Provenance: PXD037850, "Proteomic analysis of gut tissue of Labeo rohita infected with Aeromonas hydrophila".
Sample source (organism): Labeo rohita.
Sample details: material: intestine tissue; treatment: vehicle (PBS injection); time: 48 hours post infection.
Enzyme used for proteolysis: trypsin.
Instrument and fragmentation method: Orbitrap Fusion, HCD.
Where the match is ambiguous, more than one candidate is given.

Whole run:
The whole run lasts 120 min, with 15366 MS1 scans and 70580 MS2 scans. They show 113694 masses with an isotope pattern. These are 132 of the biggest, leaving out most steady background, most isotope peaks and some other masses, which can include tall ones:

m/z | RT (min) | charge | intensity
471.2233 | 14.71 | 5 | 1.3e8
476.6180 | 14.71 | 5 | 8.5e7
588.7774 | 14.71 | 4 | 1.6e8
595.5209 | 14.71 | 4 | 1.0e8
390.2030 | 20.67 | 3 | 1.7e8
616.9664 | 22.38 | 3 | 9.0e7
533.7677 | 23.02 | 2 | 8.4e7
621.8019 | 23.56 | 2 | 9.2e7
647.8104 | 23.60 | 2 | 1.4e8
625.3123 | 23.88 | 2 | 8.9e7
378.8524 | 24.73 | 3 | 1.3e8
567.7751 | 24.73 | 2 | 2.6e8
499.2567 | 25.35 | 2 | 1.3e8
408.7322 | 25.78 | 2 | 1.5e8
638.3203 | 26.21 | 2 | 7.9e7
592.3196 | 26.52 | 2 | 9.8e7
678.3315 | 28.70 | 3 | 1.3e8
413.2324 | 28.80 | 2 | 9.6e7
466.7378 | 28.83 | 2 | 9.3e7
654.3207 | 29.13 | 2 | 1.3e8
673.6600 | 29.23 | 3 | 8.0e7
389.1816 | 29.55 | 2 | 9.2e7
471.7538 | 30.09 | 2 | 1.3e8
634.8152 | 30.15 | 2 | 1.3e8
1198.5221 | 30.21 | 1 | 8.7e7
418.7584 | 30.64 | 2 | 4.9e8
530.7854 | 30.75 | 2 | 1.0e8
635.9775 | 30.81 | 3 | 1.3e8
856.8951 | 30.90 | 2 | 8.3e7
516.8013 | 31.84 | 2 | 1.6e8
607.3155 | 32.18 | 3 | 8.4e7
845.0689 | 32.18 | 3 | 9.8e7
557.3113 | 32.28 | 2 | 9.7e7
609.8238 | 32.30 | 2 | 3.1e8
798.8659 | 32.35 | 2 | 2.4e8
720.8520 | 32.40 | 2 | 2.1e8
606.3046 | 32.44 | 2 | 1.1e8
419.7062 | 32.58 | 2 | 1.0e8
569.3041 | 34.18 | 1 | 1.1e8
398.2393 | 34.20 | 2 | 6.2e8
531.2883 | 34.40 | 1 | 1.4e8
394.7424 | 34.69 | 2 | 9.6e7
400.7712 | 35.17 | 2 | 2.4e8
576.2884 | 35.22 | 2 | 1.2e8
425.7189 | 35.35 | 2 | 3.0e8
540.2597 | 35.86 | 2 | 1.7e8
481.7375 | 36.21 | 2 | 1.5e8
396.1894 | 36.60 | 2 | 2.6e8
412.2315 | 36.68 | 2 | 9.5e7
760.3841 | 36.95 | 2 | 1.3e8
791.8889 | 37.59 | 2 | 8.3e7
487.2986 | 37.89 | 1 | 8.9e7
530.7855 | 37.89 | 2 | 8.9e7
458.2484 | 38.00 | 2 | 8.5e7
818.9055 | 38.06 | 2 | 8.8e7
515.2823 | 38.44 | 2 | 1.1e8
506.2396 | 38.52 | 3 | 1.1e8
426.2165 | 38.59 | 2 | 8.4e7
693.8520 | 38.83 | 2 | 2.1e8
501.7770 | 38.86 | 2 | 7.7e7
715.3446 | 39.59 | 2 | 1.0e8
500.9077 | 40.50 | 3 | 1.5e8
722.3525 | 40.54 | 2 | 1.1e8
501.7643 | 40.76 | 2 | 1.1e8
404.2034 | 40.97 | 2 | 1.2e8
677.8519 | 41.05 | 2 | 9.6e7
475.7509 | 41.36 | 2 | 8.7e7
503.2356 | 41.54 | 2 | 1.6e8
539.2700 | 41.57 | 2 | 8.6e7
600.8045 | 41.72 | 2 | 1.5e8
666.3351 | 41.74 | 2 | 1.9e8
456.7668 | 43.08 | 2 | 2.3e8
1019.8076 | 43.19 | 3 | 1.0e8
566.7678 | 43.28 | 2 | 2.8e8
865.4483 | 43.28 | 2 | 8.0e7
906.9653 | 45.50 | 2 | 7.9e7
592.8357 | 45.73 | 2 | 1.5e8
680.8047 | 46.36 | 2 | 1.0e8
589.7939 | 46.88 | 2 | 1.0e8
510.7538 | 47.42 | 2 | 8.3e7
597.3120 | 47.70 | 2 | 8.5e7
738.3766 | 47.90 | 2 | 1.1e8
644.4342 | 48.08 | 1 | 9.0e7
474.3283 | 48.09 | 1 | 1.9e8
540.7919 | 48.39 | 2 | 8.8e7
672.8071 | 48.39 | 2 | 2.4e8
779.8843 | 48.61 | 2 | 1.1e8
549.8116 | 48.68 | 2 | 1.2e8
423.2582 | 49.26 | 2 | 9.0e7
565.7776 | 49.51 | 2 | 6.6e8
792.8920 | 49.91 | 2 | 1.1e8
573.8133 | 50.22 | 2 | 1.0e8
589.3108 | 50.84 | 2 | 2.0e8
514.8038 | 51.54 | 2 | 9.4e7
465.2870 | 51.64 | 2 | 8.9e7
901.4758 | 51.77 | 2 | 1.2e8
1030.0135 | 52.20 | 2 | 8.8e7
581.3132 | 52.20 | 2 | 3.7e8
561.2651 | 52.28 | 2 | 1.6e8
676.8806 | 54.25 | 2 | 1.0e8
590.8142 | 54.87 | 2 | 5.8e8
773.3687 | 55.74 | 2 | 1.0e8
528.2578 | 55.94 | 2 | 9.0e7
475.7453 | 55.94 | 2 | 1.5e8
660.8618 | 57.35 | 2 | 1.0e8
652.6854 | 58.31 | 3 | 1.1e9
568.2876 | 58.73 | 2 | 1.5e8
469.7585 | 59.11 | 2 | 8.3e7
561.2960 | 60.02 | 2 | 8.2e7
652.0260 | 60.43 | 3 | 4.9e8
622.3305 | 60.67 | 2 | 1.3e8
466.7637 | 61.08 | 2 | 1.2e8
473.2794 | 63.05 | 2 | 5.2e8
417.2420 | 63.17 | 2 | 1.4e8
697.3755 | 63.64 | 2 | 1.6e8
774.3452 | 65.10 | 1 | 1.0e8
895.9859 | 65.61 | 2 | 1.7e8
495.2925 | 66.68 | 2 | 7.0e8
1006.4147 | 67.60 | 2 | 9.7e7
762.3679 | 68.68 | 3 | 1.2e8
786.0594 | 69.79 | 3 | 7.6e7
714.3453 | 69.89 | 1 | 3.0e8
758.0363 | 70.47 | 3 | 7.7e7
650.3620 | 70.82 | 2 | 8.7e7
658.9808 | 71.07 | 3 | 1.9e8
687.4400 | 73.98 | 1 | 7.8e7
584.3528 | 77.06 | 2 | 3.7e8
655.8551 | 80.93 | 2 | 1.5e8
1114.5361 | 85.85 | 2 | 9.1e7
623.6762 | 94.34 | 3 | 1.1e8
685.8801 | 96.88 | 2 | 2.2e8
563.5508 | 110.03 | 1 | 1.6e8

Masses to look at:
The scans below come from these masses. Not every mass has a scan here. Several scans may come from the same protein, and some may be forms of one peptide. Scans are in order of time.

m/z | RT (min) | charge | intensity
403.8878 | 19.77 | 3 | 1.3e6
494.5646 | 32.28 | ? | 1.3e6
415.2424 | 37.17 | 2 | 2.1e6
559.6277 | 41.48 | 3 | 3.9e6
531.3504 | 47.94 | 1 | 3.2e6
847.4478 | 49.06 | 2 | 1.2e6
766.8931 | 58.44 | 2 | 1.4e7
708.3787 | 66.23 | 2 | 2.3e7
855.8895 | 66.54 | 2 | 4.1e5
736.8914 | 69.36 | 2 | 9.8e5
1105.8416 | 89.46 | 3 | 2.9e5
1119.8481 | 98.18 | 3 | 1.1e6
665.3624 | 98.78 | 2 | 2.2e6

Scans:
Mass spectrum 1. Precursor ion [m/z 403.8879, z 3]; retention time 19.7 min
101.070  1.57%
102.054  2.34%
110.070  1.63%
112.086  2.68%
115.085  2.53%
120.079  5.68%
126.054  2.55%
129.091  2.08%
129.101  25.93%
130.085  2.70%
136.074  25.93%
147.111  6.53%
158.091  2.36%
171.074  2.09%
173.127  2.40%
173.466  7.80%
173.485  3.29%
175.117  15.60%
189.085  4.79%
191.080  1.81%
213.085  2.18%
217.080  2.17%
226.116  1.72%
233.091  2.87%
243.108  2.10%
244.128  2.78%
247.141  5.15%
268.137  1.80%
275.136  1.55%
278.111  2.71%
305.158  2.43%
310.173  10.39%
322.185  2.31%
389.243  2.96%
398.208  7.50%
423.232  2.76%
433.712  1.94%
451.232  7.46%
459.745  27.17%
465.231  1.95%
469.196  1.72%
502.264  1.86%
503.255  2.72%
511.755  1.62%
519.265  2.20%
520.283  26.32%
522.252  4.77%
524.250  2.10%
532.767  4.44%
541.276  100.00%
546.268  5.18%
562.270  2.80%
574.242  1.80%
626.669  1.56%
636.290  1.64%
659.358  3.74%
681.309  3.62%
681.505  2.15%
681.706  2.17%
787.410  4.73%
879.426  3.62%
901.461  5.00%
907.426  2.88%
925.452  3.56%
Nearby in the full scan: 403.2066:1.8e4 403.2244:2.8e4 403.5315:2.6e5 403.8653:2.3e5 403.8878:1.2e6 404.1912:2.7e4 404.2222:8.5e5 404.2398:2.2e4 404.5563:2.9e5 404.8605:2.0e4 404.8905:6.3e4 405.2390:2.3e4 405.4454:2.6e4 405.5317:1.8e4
Assignment: KYNQRPTFR - 99%
Source protein: Filamin-A-like isoform X2 (ROHU_022969, A0A498MUQ8)
Peak identities: 541.276: y_8++, 459.745: y_7++, 520.283: y_4, 136.074: imm. Y, 175.117: y_1, 398.208: parent-NH3+++, 451.232: y_7-NH3++, 120.079: imm. F, 901.461: y_7-NH3, 787.410: b_6, 532.767: y_8-NH3++, 659.358: y_5-NH3, 562.270: YNQR internal, 423.232: y_3, 503.255: y_4-NH3, 278.111: YN internal, 112.086: imm. R-NH3, 305.158: y_2-NH3, 158.091: y_1-NH3, 322.185: y_2, 243.108: NQ internal, 101.070: imm. Q, 275.136: b_2-NH3

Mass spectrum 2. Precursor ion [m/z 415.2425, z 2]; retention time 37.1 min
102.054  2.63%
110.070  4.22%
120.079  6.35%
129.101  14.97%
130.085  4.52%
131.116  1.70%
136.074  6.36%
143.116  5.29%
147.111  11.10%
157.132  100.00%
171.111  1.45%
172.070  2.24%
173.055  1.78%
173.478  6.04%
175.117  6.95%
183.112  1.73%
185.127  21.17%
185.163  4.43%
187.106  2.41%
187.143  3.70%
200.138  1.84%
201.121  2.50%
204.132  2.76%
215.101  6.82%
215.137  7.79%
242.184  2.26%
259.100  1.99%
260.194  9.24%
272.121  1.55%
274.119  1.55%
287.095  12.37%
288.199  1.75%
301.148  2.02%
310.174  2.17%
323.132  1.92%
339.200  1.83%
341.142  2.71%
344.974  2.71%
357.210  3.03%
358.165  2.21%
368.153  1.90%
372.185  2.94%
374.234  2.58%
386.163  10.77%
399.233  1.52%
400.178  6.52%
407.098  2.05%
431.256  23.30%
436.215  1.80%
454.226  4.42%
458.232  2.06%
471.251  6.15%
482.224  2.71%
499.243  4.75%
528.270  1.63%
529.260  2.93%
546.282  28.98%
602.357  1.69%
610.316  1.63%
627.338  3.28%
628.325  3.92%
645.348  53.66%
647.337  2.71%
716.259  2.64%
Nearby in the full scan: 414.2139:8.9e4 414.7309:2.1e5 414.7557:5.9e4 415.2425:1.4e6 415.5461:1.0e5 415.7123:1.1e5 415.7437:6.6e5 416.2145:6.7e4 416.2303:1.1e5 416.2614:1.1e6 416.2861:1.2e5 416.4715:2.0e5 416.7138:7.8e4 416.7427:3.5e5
Assignment: AIVDGNLK - 99%
Source protein: Filamin-A-like isoform X2 (ROHU_022969, A0A498MUQ8)
Peak identities: 157.132: a_2, 645.348: y_6, 546.282: y_5, 431.256: y_4, 185.127: b_2, 129.101: y_1-H2O, 287.095: DGN internal, 147.111: y_1, 386.163: VDGN internal, 260.194: y_2, 215.101: VD internal, 400.178: DGNL internal, 130.085: y_1-NH3, 628.325: y_6-NH3, 627.338: y_6-H2O, 357.210: y_3-NH3, 529.260: y_5-NH3, 374.234: y_3, 187.106: VD-CO internal, 242.184: y_2-H2O, 172.070: GN internal, 173.055: DG internal, 528.270: y_5-H2O, 272.121: VDG internal

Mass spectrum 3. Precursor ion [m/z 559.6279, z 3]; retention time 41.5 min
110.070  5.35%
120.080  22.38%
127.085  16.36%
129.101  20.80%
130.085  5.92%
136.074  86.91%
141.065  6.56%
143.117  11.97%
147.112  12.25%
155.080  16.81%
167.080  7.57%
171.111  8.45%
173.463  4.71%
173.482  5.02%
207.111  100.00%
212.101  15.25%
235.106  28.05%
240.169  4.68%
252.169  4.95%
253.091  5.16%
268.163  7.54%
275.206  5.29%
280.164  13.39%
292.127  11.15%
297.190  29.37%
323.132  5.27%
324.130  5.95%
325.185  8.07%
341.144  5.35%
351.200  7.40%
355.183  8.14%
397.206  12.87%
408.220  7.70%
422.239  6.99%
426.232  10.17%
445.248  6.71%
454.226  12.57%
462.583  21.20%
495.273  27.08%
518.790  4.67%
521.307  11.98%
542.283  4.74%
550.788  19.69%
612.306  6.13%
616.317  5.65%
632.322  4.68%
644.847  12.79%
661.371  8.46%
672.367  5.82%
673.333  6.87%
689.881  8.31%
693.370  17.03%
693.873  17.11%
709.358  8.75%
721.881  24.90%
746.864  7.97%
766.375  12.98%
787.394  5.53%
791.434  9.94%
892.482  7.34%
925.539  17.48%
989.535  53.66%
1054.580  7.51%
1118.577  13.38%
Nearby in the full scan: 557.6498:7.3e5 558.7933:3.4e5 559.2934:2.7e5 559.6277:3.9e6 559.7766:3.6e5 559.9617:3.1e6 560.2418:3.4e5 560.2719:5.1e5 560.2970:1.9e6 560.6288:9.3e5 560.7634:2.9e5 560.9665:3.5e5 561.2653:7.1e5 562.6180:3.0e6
Assignment: AYGPGIEPTGNVVM(+15.99)KK - 99%
Source protein: Filamin-A-like isoform X2 (ROHU_022969, A0A498MUQ8)
Peak identities: 207.111: a_2, 136.074: imm. Y, 989.535: y_9, 235.106: b_2, 495.273: y_9++, 721.881: y_14++, 462.583: y_13+++, 129.101: y_1-H2O, 550.788: y_10-H2O++, 925.539: y_9-CH4SO, 693.873: y_13++ isotope, 693.370: y_13++, 155.080: GP internal, 127.085: GP-CO internal, 212.101: GPG internal, 1118.577: y_10, 397.206: PGIE internal, 644.847: y_12++, 147.112: y_1, 521.307: y_4, 143.117: GI-CO internal, 292.127: b_3, 791.434: y_7, 661.371: y_13-CH4SO++, 171.111: GI internal, 689.881: y_14-CH4SO++, 325.185: GPGI internal, 268.163: PGI internal, 1054.580: y_10-CH4SO, 892.482: y_8, 422.239: y_3, 130.085: y_1-NH3, 275.206: y_2

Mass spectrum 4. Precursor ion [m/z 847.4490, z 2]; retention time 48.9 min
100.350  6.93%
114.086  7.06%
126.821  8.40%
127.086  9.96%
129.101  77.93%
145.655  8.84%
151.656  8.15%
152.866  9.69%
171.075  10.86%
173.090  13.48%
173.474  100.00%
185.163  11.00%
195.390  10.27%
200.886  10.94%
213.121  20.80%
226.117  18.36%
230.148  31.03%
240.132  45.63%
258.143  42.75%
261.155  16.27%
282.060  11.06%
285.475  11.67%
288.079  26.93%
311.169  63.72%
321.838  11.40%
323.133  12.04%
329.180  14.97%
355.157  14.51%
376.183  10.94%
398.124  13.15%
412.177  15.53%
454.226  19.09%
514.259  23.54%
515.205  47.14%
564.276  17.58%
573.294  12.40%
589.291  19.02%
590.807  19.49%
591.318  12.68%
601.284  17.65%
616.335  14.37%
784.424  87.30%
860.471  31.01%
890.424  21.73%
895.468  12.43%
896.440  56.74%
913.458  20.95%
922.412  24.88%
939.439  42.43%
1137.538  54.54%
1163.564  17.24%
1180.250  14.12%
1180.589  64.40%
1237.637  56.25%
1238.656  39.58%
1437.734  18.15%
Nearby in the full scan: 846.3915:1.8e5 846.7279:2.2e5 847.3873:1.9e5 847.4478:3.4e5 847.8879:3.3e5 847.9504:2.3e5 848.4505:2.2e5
Assignment: (+57.02)-VTAQGPGLEPAGNIANK - 70%
Source protein: Filamin-A-like isoform X2 (ROHU_022969, A0A498MUQ8), if the peptide is right
Peak identities: 784.424: y_8, 129.101: a_1, 311.169: b_3-H2O, 896.440: y_9-NH3, 1237.637: y_13, 240.132: b_2-H2O, 258.143: b_2, 230.148: a_2, 514.259: b_5, 913.458: y_9, 590.807: y_12++, 226.117: PAG internal, 261.155: y_2, 329.180: b_3, 355.157: EPAG internal, 616.335: y_6, 895.468: y_9-H2O

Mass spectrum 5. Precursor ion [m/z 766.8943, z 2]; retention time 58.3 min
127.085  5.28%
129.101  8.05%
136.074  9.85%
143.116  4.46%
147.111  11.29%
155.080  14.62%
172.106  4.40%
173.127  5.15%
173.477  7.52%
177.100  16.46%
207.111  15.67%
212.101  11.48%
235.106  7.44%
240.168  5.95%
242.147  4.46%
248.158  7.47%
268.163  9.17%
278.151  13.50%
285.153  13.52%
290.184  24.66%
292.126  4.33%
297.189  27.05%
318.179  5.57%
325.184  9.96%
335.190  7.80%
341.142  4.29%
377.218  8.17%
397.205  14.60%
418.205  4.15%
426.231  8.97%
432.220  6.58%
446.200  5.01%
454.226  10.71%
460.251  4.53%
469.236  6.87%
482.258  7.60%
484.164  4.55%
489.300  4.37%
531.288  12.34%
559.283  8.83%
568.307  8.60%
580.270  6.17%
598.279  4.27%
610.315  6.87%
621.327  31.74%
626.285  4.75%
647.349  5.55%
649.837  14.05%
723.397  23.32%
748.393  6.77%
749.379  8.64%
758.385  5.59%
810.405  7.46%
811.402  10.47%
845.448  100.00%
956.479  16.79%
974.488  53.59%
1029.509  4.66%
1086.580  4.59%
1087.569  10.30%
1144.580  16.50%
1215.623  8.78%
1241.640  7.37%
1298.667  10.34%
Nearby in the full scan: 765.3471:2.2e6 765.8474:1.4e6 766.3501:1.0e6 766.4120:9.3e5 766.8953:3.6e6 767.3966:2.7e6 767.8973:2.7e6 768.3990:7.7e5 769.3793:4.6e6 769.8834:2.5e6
Relative to scan 3, the neutral mass is about 144.09 Da lighter. The peaks in common include that scan's b_2, b_3 and y_1. Moved by the same mass: scan 3's y_3 to 278.151 (y_2 here), y_4 to 377.218 (y_3 here), y_7 to 647.349 (y_6 here), y_8 to 748.393 (y_7 here), y_9 to 845.448 (y_8 here).
Assignment: AYGPGIEPTGNVVMK - 99%
Source protein: Filamin-A-like isoform X2 (ROHU_022969, A0A498MUQ8)
Peak identities: 845.448: y_8, 974.488: y_9, 621.327: y_12++, 956.479: y_9-H2O, 207.111: a_2, 155.080: GP internal, 397.205: PGIE internal, 649.837: y_13++, 278.151: y_2, 531.288: a_6, 212.101: GPG internal, 147.111: y_1, 1298.667: y_13, 1087.569: y_10, 325.184: GPGI internal, 136.074: imm. Y, 268.163: PGI internal, 559.283: b_6, 568.307: PTGNVV internal, 377.218: y_3, 129.101: y_1-H2O, 235.106: b_2, 1241.640: y_12, 469.236: PTGNV internal, 748.393: y_7, 647.349: y_6, 127.085: GP-CO internal, 446.200: b_5, 292.126: b_3, 418.205: a_5

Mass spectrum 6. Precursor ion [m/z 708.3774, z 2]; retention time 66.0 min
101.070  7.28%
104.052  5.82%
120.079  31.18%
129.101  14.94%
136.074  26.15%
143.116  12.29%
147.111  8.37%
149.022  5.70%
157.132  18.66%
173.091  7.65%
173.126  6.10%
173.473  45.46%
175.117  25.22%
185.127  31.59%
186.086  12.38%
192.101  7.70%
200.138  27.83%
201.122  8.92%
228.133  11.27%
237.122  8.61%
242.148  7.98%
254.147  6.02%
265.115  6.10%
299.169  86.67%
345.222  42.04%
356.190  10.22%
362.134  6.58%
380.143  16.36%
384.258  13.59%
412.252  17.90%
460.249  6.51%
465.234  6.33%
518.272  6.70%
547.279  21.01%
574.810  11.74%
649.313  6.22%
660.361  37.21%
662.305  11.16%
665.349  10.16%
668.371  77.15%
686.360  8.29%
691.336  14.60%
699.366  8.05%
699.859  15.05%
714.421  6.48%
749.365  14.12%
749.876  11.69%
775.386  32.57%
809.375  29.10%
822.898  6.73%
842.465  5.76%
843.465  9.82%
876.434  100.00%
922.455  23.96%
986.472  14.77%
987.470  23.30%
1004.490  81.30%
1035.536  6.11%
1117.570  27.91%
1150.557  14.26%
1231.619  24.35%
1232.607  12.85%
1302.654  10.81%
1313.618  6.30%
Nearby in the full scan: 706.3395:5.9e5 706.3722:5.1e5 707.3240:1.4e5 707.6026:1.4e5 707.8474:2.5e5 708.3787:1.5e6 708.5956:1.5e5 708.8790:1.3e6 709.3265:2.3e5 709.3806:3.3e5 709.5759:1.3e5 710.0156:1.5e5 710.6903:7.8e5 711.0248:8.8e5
Assignment: IANLQTDLSDGLR - 99%
Source protein: Filamin-A-like isoform X2 (ROHU_022969, A0A498MUQ8)
Peak identities: 876.434: y_8, 299.169: b_3, 1004.490: y_9, 345.222: y_3, 660.361: y_6, 775.386: y_7, 185.127: b_2, 1117.570: y_10, 200.138: NL-CO internal, 175.117: y_1, 1231.619: y_11, 987.470: y_9-NH3, 547.279: y_5, 157.132: a_2, 412.252: b_4, 699.859: parent-NH3++, 384.258: a_4, 186.086: AN internal, 228.133: NL internal, 1302.654: y_12, 356.190: NLQ internal, 201.122: LS internal, 699.366: parent-H2O++, 242.148: LQ internal, 101.070: imm. Q, 460.249: y_4, 173.126: LS-CO internal

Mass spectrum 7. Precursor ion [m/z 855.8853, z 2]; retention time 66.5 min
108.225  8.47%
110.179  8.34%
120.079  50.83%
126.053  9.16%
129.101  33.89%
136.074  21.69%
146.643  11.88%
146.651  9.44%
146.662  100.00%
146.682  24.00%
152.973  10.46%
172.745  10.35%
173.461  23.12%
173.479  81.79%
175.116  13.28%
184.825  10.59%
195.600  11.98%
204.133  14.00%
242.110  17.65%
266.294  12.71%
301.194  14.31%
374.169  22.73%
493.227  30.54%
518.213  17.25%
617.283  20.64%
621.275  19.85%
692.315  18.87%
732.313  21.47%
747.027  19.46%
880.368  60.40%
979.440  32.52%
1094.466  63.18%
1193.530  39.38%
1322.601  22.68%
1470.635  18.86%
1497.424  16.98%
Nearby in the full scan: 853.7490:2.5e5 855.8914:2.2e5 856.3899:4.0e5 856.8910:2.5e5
Assignment: (+57.02)-SPFEVDVGMAQGDSSK - 70%
Source protein: Filamin-A-like isoform X2 (ROHU_022969, A0A498MUQ8), if the peptide is right
Peak identities: 1094.466: y_11, 880.368: y_9, 120.079: imm. F, 1193.530: y_12, 129.101: y_1-H2O, 979.440: y_10, 493.227: y_5, 374.169: PFE internal, 732.313: b_6, 617.283: b_5, 621.275: y_6, 692.315: y_7, 242.110: b_2, 518.213: b_4

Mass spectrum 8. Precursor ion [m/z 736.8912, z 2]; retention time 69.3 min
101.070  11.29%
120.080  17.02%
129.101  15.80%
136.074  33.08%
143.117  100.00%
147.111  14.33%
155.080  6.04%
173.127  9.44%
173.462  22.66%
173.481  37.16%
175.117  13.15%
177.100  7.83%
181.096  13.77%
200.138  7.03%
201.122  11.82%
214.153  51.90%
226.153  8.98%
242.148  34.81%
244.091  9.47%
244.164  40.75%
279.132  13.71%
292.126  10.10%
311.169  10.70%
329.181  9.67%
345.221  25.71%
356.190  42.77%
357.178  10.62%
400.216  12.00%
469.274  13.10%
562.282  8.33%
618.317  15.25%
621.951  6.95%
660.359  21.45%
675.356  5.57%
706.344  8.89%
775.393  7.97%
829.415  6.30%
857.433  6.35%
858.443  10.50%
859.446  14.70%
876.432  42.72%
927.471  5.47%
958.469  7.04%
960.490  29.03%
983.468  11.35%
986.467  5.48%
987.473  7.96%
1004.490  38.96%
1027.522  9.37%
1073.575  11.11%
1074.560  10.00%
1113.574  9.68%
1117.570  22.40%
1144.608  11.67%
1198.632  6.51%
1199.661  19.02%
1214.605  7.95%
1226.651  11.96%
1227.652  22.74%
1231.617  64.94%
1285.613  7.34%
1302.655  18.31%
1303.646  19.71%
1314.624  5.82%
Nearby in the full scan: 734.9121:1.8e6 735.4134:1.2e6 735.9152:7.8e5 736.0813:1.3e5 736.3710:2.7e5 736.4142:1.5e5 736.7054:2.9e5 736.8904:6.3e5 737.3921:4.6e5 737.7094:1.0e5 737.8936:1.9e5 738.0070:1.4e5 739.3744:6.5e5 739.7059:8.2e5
Against scan 6, this peptide measures about 57.03 Da heavier. Recurring here: that scan's y_3, y_6, y_7, y_8, y_9, y_10, y_11 and y_12. Moved by the same mass: that scan's b_2 to 242.148, b_3 to 356.190, b_4 to 469.274.
Assignment: (+57.02)-IANLQTDLSDGLR - 85%
Source protein: Filamin-A-like isoform X2 (ROHU_022969, A0A498MUQ8)
Peak identities: 143.117: a_1, 1231.617: y_11, 214.153: a_2, 356.190: b_3, 876.432: y_8, 1004.490: y_9, 242.148: b_2, 345.221: y_3, 1117.570: y_10, 660.359: y_6, 1302.655: y_12, 175.117: y_1, 469.274: b_4, 201.122: LS internal, 101.070: imm. Q, 173.127: LS-CO internal, 775.393: y_7, 987.473: y_9-NH3, 1285.613: y_12-NH3

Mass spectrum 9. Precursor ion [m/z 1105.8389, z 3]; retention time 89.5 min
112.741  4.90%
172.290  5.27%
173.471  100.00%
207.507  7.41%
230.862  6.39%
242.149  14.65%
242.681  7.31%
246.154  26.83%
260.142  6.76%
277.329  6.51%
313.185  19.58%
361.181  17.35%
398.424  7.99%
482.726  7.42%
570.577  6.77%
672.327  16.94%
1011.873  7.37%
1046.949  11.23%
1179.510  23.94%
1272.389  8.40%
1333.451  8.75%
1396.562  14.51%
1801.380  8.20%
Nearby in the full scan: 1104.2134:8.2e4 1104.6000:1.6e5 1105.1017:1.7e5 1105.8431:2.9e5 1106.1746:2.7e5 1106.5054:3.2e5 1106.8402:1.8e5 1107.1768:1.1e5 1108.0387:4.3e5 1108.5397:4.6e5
Assignment: ALGALVDSC(+57.02)APGLC(+57.02)PDWDSWDQTKPVDN(+0.98)AR - 60%
Source protein: Filamin-A-like isoform X2 (ROHU_022969, A0A498MUQ8), if the peptide is right
Peak identities: 246.154: y_2, 1179.510: y_20++, 313.185: b_4, 361.181: y_3, 672.327: y_6, 242.149: b_3

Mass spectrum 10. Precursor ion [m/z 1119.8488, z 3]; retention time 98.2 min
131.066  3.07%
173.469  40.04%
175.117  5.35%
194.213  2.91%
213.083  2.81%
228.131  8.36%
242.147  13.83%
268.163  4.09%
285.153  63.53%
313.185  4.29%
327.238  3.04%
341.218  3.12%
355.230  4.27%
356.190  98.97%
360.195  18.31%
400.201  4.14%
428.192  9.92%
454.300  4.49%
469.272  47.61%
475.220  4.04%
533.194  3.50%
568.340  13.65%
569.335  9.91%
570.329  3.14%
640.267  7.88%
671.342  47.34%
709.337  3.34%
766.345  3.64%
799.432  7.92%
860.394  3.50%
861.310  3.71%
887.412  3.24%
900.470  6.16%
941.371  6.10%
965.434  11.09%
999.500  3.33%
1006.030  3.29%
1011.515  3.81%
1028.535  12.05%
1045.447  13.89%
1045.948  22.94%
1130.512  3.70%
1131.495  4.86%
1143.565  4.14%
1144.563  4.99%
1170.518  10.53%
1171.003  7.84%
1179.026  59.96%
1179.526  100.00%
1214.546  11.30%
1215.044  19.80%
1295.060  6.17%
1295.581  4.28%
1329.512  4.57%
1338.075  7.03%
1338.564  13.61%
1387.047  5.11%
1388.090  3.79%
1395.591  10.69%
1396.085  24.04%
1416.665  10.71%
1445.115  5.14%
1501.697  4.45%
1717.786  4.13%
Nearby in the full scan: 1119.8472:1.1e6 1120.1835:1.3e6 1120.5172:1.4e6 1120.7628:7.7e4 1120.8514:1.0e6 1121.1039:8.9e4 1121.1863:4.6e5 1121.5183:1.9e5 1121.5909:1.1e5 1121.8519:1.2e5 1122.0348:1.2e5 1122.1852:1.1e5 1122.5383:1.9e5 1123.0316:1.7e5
Assignment: (+43.01)-ALGALVDSC(+57.02)APGLC(+57.02)PDWDSWDQTKPVDNAR - 90%
Source protein: Filamin-A-like isoform X2 (ROHU_022969, A0A498MUQ8)
Peak identities: 1179.526: y_20++ isotope, 356.190: b_4, 285.153: b_3, 1179.026: y_20++, 469.272: b_5, 671.342: y_6, 1396.085: y_24++ isotope, 1045.948: y_17++ isotope, 1215.044: y_21++ isotope, 360.195: y_3, 1045.447: y_17++, 242.147: LGA internal, 568.340: b_6, 1028.535: y_9, 1214.546: y_21++, 965.434: y_16++, 1416.665: y_12, 1395.591: y_24++, 1170.518: y_20-NH3++, 428.192: PGLC(+57.02) internal, 228.131: b_2, 799.432: y_7, 640.267: PGLC(+57.02)PD internal, 1338.075: y_23++, 900.470: y_8, 175.117: y_1, 1445.115: y_25++, 1144.563: y_10 isotope, 355.230: LGAL internal, 1143.565: y_10, 1717.786: y_14, 268.163: PGL internal, 475.220: y_4, 1011.515: y_9-NH3, 1130.512: y_19++, 766.345: y_13++, 341.218: GALV internal, 213.083: PD internal

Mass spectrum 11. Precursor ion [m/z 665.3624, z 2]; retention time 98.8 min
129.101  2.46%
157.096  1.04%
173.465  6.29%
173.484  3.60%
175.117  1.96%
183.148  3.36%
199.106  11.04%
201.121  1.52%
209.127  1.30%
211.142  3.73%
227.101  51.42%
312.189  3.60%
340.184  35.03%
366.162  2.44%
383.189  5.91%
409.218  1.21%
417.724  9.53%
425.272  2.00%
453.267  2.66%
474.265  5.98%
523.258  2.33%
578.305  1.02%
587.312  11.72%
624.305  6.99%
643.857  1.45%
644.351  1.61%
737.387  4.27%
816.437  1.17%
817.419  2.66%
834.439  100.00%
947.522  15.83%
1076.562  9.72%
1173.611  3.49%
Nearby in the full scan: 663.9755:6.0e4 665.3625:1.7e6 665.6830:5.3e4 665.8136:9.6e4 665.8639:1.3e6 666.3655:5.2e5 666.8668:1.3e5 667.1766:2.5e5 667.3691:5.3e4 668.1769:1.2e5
Assignment: (+43.01)-LPELPITNFSR - 90%
Source protein: Filamin-A-like isoform X2 (ROHU_022969, A0A498MUQ8)
Peak identities: 834.439: y_7, 227.101: PE internal, 340.184: PEL internal, 947.522: y_8, 587.312: y_10++, 199.106: PE-CO internal, 1076.562: y_9, 417.724: y_7++, 624.305: y_5, 474.265: y_8++, 383.189: b_3, 737.387: y_6, 211.142: LP internal, 312.189: PIT internal, 1173.611: y_10, 183.148: LP-CO internal, 817.419: y_7-NH3, 453.267: ELPI internal, 129.101: a_1, 523.258: y_4, 425.272: LPIT internal, 175.117: y_1, 409.218: y_3, 816.437: y_7-H2O, 157.096: b_1, 578.305: y_10-H2O++

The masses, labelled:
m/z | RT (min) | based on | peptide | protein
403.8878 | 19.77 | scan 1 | KYNQRPTFR | Filamin-A-like isoform X2 (A0A498MUQ8)
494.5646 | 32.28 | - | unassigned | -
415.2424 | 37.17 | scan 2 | AIVDGNLK | Filamin-A-like isoform X2 (A0A498MUQ8)
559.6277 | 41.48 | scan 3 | AYGPGIEPTGNVVM(+15.99)KK | Filamin-A-like isoform X2 (A0A498MUQ8)
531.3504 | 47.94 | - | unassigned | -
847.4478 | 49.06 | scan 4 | (+57.02)-VTAQGPGLEPAGNIANK (uncertain) | Filamin-A-like isoform X2 (A0A498MUQ8), if the peptide is right
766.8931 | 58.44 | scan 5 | AYGPGIEPTGNVVMK | Filamin-A-like isoform X2 (A0A498MUQ8)
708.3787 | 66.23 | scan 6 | IANLQTDLSDGLR | Filamin-A-like isoform X2 (A0A498MUQ8)
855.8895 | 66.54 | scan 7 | (+57.02)-SPFEVDVGMAQGDSSK (uncertain) | Filamin-A-like isoform X2 (A0A498MUQ8), if the peptide is right
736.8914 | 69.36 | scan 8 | (+57.02)-IANLQTDLSDGLR | Filamin-A-like isoform X2 (A0A498MUQ8)
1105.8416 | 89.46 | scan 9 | ALGALVDSC(+57.02)APGLC(+57.02)PDWDSWDQTKPVDN(+0.98)AR (uncertain) | Filamin-A-like isoform X2 (A0A498MUQ8), if the peptide is right
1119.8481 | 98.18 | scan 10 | (+43.01)-ALGALVDSC(+57.02)APGLC(+57.02)PDWDSWDQTKPVDNAR | Filamin-A-like isoform X2 (A0A498MUQ8)
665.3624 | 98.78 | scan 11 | (+43.01)-LPELPITNFSR | Filamin-A-like isoform X2 (A0A498MUQ8)

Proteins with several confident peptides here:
- Scans 1, 2, 3, 5, 6, 8, 10 and 11: 7 peptides of Filamin-A-like isoform X2 (ROHU_022969, A0A498MUQ8). These scans cover residues 37-49, 65-73, 101-108, 154-164, 171-200 and 260-275 of its 2487 residues. Scans 4, 7 and 9 may belong here too.